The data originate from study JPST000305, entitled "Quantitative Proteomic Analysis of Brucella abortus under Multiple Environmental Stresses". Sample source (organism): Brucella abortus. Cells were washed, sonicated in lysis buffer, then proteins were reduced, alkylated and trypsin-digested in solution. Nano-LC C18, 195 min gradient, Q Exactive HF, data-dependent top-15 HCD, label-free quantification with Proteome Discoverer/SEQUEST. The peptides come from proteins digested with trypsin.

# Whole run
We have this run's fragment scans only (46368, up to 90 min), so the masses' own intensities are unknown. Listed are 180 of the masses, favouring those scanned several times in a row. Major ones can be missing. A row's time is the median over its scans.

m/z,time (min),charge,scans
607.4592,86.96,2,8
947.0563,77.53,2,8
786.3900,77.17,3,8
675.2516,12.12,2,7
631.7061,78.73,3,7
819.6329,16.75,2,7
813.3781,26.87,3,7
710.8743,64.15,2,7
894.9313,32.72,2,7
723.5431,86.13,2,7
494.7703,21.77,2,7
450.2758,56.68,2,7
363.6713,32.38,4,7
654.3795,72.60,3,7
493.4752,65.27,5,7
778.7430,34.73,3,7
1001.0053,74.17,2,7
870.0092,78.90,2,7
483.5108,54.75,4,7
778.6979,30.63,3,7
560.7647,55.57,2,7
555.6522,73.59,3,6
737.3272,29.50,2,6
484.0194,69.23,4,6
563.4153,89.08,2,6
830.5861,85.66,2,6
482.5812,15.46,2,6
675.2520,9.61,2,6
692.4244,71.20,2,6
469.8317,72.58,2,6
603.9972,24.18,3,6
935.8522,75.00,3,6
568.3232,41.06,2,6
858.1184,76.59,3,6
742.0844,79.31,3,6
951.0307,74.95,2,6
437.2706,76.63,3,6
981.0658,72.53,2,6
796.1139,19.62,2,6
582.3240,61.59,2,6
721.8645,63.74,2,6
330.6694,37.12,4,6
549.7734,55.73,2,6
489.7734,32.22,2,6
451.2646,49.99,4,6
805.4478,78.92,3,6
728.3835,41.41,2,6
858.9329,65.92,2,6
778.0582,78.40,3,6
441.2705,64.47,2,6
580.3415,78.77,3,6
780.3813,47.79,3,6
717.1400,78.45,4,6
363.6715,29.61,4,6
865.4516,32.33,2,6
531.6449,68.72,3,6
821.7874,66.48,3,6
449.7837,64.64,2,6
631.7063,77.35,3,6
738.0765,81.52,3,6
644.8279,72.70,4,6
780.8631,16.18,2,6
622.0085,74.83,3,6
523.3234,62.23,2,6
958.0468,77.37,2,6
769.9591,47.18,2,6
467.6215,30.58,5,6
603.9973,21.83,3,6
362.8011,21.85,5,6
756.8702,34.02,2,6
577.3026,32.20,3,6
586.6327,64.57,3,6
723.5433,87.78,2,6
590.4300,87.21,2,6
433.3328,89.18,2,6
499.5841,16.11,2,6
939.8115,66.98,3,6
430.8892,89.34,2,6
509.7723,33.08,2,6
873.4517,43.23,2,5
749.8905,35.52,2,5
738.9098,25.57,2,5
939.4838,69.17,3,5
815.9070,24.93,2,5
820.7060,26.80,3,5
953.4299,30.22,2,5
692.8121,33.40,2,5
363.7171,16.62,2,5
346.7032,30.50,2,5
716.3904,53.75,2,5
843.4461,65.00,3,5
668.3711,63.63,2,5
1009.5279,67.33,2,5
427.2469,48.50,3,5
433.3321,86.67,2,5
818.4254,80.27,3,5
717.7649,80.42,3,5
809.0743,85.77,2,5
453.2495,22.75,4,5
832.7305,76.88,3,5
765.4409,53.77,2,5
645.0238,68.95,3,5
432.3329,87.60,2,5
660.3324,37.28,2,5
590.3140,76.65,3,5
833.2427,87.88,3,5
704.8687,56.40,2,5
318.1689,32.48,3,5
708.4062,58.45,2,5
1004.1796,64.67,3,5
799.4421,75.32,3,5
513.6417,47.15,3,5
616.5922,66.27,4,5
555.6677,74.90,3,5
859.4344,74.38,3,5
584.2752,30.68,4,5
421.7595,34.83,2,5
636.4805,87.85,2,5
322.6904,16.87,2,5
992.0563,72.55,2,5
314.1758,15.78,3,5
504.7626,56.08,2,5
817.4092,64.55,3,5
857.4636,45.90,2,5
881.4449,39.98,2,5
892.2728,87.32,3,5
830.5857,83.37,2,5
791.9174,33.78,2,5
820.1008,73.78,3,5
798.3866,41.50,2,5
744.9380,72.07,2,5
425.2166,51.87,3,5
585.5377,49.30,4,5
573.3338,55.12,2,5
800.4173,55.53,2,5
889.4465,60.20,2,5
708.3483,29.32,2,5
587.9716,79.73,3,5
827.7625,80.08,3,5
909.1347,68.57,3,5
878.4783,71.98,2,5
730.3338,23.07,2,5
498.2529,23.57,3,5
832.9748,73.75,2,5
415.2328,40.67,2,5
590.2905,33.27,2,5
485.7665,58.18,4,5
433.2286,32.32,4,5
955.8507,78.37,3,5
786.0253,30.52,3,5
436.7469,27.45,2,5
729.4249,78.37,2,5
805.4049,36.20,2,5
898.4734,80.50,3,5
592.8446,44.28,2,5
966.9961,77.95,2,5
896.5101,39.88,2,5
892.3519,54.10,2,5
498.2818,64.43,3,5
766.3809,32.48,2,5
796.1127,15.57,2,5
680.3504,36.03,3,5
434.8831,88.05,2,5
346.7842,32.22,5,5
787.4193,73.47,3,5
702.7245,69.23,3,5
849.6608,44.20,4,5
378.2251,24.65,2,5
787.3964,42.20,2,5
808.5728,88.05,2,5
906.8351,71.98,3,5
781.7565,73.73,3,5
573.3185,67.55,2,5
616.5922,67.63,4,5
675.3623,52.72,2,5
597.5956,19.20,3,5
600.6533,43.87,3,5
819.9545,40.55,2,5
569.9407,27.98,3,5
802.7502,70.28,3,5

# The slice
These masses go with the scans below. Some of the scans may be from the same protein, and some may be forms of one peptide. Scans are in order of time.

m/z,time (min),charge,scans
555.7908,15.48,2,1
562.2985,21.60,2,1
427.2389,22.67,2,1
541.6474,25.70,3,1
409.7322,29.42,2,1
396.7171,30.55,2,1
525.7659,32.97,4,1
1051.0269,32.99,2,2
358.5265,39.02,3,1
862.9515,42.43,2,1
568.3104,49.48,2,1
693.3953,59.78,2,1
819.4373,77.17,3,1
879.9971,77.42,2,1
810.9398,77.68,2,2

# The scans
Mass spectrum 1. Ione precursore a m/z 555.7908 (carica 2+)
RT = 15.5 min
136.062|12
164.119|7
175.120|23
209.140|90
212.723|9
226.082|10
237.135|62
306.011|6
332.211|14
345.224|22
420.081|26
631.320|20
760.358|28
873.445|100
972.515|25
What each peak is: 175.120 (y1) | 345.224 (y3) | 631.320 (y7) | 760.358 (y8) | 873.445 (y9) | 972.515 (y10) | 237.135 (b2) | 332.211 (b3-H2O) | 209.140 (a2)
Peptide: HVIEGGGDAVR with an M+1 precursor, confident
Protein: Uroporphyrinogen-III synthase (hemD, Q57B09)

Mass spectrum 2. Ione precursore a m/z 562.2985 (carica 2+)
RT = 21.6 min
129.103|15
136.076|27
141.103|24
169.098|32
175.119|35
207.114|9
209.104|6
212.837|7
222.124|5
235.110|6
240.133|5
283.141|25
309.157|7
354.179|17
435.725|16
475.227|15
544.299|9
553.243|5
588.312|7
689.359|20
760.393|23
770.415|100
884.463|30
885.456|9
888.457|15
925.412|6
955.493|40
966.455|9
What each peak is: 175.119 (y1) | 770.415 (y7) | 884.463 (y8) | 955.493 (y9) | 169.098 (b2) | 240.133 (b3) | 354.179 (b4) | 222.124 (b3-H2O) | 141.103 (a2) | 283.141 (internal PAN)
Peptide: APANPNEIAAR, probable
Protein: Transcriptional regulator, IclR family (BruAb2_0237, F8WJU8)
Probably mixed in: YAQATINADR (2+, m/z 561.78): 235.110 (b2) | 475.227 (y4) | 588.312 (y5) | 689.359 (y6) | 760.393 (y7) | 888.457 (y8)

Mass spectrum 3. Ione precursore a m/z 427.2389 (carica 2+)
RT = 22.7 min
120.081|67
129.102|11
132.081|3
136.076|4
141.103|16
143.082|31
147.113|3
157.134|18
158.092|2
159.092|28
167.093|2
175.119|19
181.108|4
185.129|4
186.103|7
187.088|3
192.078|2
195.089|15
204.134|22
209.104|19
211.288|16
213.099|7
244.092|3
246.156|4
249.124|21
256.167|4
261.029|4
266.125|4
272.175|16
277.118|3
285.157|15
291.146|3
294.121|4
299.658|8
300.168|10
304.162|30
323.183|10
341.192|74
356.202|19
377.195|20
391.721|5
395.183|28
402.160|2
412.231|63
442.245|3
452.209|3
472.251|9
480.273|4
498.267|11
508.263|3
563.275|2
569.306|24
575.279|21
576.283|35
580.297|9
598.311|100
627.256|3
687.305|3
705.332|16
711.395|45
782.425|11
What each peak is: 147.113 (y1) | 204.134 (y2) | 341.192 (y3) | 412.231 (y4) | 598.311 (y5) | 299.658 (y5++) | 711.395 (y6) | 356.202 (y6++) | 782.425 (y7) | 391.721 (y7++) | 143.082 (b2) | 256.167 (b3) | 442.245 (b4) | 129.102 (y1-H2O) | 323.183 (y3-H2O) | 291.146 (y5-NH3++) | 157.134 (internal AL-CO) | 167.093 (internal HG-CO) | 181.108 (internal AH-CO) | 185.129 (internal AL) | 195.089 (internal HG) | 209.104 (internal AH) | 266.125 (internal AHG) | 395.183 (internal WAH) | 159.092 (Imm-W)
Peptide: AALWAHGK, confident
Protein: 4-hydroxy-tetrahydrodipicolinate reductase (dapB, Q576R4)

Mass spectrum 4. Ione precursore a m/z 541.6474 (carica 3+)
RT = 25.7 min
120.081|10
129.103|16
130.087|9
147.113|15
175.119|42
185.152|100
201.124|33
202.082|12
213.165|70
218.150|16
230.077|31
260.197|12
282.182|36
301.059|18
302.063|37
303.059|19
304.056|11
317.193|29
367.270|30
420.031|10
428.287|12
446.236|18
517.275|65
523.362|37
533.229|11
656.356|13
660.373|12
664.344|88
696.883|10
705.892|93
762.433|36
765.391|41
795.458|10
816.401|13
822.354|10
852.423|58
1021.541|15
What each peak is: 147.113 (y1) | 218.150 (y2) | 660.373 (y7) | 656.356 (y13++) | 705.892 (y14++) | 762.433 (y15++) | 129.103 (y1-H2O) | 130.087 (y1-NH3) | 201.124 (y2-NH3) | 696.883 (y14-H2O++)
Peptide: VLVTRPEPAAAQTAAK, probable
Protein: Uroporphyrinogen-III synthase (hemD, Q57B09)
Probably mixed in: DNSTFAEAAR (2+, m/z 541.25): 175.119 (y1) | 230.077 (b2) | 317.193 (y3) | 446.236 (y4) | 517.275 (y5) | 664.344 (y6) | 765.391 (y7) | 852.423 (y8)

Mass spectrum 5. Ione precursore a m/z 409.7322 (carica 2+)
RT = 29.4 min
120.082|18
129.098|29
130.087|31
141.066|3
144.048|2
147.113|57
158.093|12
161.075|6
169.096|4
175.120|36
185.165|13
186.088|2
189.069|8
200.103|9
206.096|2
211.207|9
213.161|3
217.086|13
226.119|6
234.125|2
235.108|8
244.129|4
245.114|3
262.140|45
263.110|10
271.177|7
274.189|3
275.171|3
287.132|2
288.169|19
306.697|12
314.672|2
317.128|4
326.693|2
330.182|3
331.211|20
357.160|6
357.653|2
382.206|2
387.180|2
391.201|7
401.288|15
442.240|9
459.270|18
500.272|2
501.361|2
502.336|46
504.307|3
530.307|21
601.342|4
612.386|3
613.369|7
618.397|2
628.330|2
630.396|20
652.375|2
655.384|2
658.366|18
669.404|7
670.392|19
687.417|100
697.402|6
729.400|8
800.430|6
What each peak is: 175.120 (y1) | 401.288 (y3) | 502.336 (y4) | 630.396 (y5) | 687.417 (y6) | 189.069 (b2) | 317.128 (b3) | 158.093 (y1-NH3) | 271.177 (y2-NH3) | 612.386 (y5-H2O) | 613.369 (y5-NH3) | 306.697 (y5-H2O++) | 669.404 (y6-H2O) | 670.392 (y6-NH3) | 161.075 (a2) | 186.088 (internal GQ)
Peptide: MGQTLIR, confident
Protein: 4-hydroxy-tetrahydrodipicolinate reductase (dapB, Q576R4)
Probably mixed in: LVTDAAGAAQGVR (3+, m/z 410.23): 213.161 (b2) | 274.189 (y2) | 331.211 (y3) | 459.270 (y4) | 500.272 (b5) | 530.307 (y5) | 601.342 (y6) | 628.330 (b7) | 658.366 (y7) | 729.400 (y8)

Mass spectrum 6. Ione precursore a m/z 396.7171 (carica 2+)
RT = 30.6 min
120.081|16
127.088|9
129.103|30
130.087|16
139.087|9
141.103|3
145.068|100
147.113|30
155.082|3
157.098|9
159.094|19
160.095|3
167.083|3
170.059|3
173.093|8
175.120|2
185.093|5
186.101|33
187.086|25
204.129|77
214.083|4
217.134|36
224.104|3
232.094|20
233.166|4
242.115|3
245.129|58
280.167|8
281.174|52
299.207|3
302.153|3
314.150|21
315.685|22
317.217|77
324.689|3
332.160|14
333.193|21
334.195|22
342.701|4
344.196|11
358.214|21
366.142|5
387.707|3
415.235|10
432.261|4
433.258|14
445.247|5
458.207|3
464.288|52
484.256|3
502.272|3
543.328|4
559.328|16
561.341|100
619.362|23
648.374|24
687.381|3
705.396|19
What each peak is: 147.113 (y1) | 317.217 (y3) | 464.288 (y4) | 561.341 (y5) | 281.174 (y5++) | 648.374 (y6) | 324.689 (y6++) | 705.396 (y7) | 232.094 (b3) | 129.103 (y1-H2O) | 130.087 (y1-NH3) | 299.207 (y3-H2O) | 315.685 (y6-H2O++) | 687.381 (y7-H2O) | 344.196 (y7-H2O++) | 214.083 (b3-H2O) | 458.207 (b5-H2O) | 157.098 (internal SP-CO) | 167.083 (internal SP-H2O) | 185.093 (internal SP) | 217.134 (internal PF-CO) | 224.104 (internal GSP-H2O) | 242.115 (internal GSP) | 245.129 (internal PF) | 314.150 (internal SPF-H2O) | 332.160 (internal SPF) | 358.214 (internal PFL) | 415.235 (internal PFLG) | 445.247 (internal SPFL) | 120.081 (Imm-F)
Peptide: SGSPFLGK, confident
Protein: 4-hydroxy-tetrahydrodipicolinate reductase (dapB, Q576R4)

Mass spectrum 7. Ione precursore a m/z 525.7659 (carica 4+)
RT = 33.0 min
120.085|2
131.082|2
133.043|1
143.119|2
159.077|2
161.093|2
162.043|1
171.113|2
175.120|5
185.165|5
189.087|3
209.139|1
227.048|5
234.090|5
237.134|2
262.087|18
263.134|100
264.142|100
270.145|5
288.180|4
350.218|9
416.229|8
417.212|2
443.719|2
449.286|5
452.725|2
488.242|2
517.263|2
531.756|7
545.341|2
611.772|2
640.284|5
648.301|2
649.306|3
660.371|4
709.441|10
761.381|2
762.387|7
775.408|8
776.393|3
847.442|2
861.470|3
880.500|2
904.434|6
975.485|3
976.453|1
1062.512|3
What each peak is: 175.120 (y1) | 545.341 (y4) | 660.371 (y5) | 775.408 (y6) | 904.434 (y7) | 452.725 (y7++) | 975.485 (y8) | 488.242 (y8++) | 1062.512 (y9) | 531.756 (y9++) | 611.772 (y10++) | 640.284 (y11++) | 350.218 (b3) | 449.286 (b4) | 443.719 (y7-H2O++) | 185.165 (a2) | 133.043 (Imm-C(cam))
Peptide: IVHVIGTTGC[+57.0215]SAEDDEKIR, confident
Protein: 4-hydroxy-tetrahydrodipicolinate reductase (dapB, Q576R4)

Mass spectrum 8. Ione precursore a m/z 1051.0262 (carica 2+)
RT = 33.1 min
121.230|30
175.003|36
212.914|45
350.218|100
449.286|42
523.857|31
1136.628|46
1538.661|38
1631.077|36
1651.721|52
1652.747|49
What each peak is: 1538.661 (y14) | 350.218 (b3) | 449.286 (b4)
Peptide: IVHVIGTTGC[+57.0215]SAEDDEKIR with an M+1 precursor, possible
Protein: 4-hydroxy-tetrahydrodipicolinate reductase (dapB, Q576R4), if the peptide is right

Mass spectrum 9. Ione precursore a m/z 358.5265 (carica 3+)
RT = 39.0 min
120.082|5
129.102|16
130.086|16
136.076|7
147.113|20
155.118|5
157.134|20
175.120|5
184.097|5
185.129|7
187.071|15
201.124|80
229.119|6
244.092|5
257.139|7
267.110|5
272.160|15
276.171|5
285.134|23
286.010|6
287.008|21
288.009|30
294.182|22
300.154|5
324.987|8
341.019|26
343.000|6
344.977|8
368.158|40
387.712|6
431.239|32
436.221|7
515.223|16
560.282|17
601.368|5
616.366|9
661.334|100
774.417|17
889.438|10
What each peak is: 175.120 (y1) | 661.334 (y6) | 774.417 (y7) | 387.712 (y7++) | 229.119 (b2) | 300.154 (b3) | 201.124 (a2) | 272.160 (a3)
Peptide: DIALADNSVR, probable
Protein: 4-hydroxy-tetrahydrodipicolinate reductase (dapB, Q576R4)

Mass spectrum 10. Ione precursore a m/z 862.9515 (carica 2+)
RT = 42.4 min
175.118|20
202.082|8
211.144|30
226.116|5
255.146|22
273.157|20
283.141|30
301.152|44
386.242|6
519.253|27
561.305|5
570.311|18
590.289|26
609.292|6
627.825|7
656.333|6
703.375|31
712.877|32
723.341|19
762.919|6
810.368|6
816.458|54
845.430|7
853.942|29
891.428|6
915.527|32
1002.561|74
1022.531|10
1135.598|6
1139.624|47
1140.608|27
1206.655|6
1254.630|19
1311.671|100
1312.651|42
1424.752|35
What each peak is: 175.118 (y1) | 519.253 (y5) | 590.289 (y6) | 703.375 (y7) | 816.458 (y8) | 915.527 (y9) | 1002.561 (y10) | 1139.624 (y11) | 570.311 (y11++) | 1254.630 (y12) | 627.825 (y12++) | 1311.671 (y13) | 656.333 (y13++) | 1424.752 (y14) | 712.877 (y14++) | 202.082 (b3) | 301.152 (b4) | 723.341 (b8) | 810.368 (b9) | 1022.531 (b11) | 1135.598 (b12) | 1206.655 (b13) | 561.305 (y11-H2O++) | 283.141 (b4-H2O) | 891.428 (b10-H2O) | 273.157 (a4) | 853.942 (p-H2O++)
Peptide: GGSVIGDHSVILAGTGER, confident
Protein: 4-hydroxy-tetrahydrodipicolinate reductase (dapB, Q576R4)

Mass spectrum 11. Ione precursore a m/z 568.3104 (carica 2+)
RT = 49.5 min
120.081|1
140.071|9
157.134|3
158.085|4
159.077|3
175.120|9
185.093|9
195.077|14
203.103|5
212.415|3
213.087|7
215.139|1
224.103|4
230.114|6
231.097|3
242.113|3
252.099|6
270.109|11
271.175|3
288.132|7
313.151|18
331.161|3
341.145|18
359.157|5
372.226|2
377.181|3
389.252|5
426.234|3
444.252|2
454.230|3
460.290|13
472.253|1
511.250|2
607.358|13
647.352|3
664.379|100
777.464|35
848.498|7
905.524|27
What each peak is: 175.120 (y1) | 389.252 (y3) | 460.290 (y4) | 607.358 (y5) | 664.379 (y6) | 777.464 (y7) | 848.498 (y8) | 905.524 (y9) | 231.097 (b2) | 359.157 (b4) | 271.175 (y2-NH3) | 372.226 (y3-NH3) | 647.352 (y6-NH3) | 213.087 (b2-H2O) | 270.109 (b3-H2O) | 341.145 (b4-H2O) | 454.230 (b5-H2O) | 511.250 (b6-H2O) | 203.103 (a2) | 331.161 (a4) | 159.077 (internal TG) | 215.139 (internal TL) | 230.114 (internal TGA) | 377.181 (internal GFAT) | 120.081 (Imm-F)
Peptide: ETGAIGFATLR, confident
Protein: 4-hydroxy-tetrahydrodipicolinate reductase (dapB, Q576R4)

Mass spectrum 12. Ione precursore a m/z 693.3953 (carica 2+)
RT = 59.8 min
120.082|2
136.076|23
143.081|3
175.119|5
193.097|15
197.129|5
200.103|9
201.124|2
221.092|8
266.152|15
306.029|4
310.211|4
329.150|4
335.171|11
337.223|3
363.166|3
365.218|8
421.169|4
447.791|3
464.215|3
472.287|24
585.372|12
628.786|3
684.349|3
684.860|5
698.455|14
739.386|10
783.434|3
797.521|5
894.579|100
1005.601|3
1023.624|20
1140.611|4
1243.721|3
What each peak is: 175.119 (y1) | 472.287 (y4) | 585.372 (y5) | 698.455 (y6) | 797.521 (y7) | 894.579 (y8) | 447.791 (y8++) | 1023.624 (y9) | 143.081 (b2) | 200.103 (b3) | 363.166 (b4) | 1005.601 (y9-H2O) | 335.171 (a4) | 193.097 (internal GY-CO) | 197.129 (internal PV) | 201.124 (internal LS) | 221.092 (internal GY) | 310.211 (internal PVL) | 421.169 (internal AGYE) | 136.076 (Imm-Y)
Peptide: AAGYEPVLLPLSR, confident
Protein: Uroporphyrinogen-III synthase (hemD, Q57B09)

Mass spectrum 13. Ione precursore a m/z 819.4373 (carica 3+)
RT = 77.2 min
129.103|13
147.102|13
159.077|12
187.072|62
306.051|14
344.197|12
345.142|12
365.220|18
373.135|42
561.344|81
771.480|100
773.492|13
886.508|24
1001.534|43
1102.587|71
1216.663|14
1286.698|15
What each peak is: 365.220 (y3) | 561.344 (y5) | 771.480 (y7) | 886.508 (y8) | 1001.534 (y9) | 1102.587 (y10) | 1286.698 (y12) | 187.072 (b2) | 373.135 (b4) | 129.103 (y1-H2O) | 159.077 (a2) | 345.142 (a4) | 344.197 (internal PVF)
Peptide: DAGEVTGIGTLGVAITDDPLPVFAK, probable
Protein: 4-hydroxy-tetrahydrodipicolinate reductase (dapB, Q576R4)

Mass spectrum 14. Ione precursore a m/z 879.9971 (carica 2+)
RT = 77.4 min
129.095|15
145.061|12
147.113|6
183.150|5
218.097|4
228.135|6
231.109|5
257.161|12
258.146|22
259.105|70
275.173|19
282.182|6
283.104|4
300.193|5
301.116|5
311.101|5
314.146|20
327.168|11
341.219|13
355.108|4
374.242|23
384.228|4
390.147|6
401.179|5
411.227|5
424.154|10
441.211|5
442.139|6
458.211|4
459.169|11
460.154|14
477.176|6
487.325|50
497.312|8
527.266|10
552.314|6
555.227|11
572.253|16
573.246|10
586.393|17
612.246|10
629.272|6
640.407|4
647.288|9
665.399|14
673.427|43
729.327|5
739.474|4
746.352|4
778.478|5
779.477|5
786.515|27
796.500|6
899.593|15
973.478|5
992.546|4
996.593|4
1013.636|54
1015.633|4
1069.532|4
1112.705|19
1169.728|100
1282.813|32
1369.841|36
What each peak is: 147.113 (y1) | 275.173 (y2) | 374.242 (y3) | 487.325 (y4) | 586.393 (y5) | 673.427 (y6) | 786.515 (y7) | 899.593 (y8) | 1013.636 (y9) | 1112.705 (y10) | 1169.728 (y11) | 1282.813 (y12) | 1369.841 (y13) | 145.061 (b2) | 259.105 (b3) | 390.147 (b4) | 477.176 (b5) | 647.288 (b7) | 746.352 (b8) | 973.478 (b10) | 257.161 (y2-H2O) | 258.146 (y2-NH3) | 459.169 (b5-H2O) | 460.154 (b5-NH3) | 572.253 (b6-H2O) | 629.272 (b7-H2O) | 729.327 (b8-NH3) | 1069.532 (b11-NH3) | 231.109 (a3) | 228.135 (internal NL) | 282.182 (internal LSV-H2O) | 300.193 (internal LSV) | 341.219 (internal NLL) | 384.228 (internal LGVN)
Peptide: SGNMSLGVNLLSVLVQK, confident
Protein: 4-hydroxy-tetrahydrodipicolinate reductase (dapB, Q576R4)

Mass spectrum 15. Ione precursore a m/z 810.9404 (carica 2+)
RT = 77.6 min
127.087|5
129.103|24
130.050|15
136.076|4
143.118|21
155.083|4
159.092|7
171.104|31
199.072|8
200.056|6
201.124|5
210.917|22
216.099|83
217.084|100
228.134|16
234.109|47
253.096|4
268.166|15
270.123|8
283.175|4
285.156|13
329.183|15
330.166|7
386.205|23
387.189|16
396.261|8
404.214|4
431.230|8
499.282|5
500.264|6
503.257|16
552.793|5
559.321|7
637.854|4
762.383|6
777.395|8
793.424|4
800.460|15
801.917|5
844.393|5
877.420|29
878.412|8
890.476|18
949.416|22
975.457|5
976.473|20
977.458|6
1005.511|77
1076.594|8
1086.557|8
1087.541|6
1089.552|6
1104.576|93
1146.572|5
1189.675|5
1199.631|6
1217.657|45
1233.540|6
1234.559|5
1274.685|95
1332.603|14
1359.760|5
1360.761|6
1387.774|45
What each peak is: 234.109 (y2) | 404.214 (y4) | 283.175 (b3) | 396.261 (b4) | 559.321 (b5) | 777.395 (b7) | 890.476 (b8) | 1005.511 (b9) | 503.257 (b9++) | 1104.576 (b10) | 552.793 (b10++) | 1217.657 (b11) | 1274.685 (b12) | 637.854 (b12++) | 1387.774 (b13) | 216.099 (y2-H2O) | 217.084 (y2-NH3) | 329.183 (y3-H2O) | 330.166 (y3-NH3) | 386.205 (y4-H2O) | 387.189 (y4-NH3) | 499.282 (y5-H2O) | 500.264 (y5-NH3) | 1086.557 (b10-H2O) | 1087.541 (b10-NH3) | 1199.631 (b11-H2O) | 127.087 (internal PG-CO) | 155.083 (internal PG) | 228.134 (internal LN) | 268.166 (internal PGL) | 285.156 (internal GLN) | 431.230 (internal PGLY) | 136.076 (Imm-Y)
Peptide: KPGLYSMLDVLGLNT, confident
Protein: 4-hydroxy-tetrahydrodipicolinate reductase (dapB, Q576R4)

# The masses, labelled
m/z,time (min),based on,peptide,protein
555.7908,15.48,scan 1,HVIEGGGDAVR with an M+1 precursor,hemD
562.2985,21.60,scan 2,APANPNEIAAR,"Transcriptional regulator, IclR family (F8WJU8)"
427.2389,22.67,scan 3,AALWAHGK,dapB
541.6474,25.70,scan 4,VLVTRPEPAAAQTAAK,hemD
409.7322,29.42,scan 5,MGQTLIR,dapB
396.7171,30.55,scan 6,SGSPFLGK,dapB
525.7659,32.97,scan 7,IVHVIGTTGC[+57.0215]SAEDDEKIR,dapB
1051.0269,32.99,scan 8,IVHVIGTTGC[+57.0215]SAEDDEKIR with an M+1 precursor (uncertain),"dapB, if the peptide is right"
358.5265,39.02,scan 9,DIALADNSVR,dapB
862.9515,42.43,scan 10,GGSVIGDHSVILAGTGER,dapB
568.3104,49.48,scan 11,ETGAIGFATLR,dapB
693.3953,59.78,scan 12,AAGYEPVLLPLSR,hemD
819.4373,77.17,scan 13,DAGEVTGIGTLGVAITDDPLPVFAK,dapB
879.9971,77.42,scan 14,SGNMSLGVNLLSVLVQK,dapB
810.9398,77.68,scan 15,KPGLYSMLDVLGLNT,dapB

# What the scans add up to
- Scans 1, 4 and 12: 3 peptides of Uroporphyrinogen-III synthase (hemD, Q57B09). These scans cover residues 4-19, 22-34 and 92-102 of its 235 residues.
- Scans 3, 5, 6, 7, 9, 10, 11, 13, 14 and 15: 10 peptides of 4-hydroxy-tetrahydrodipicolinate reductase (dapB, Q576R4). These scans cover residues 12-18, 35-67, 92-110, 121-137, 179-188, 198-226 and 246-268 of its 268 residues. Scan 8 may belong here too.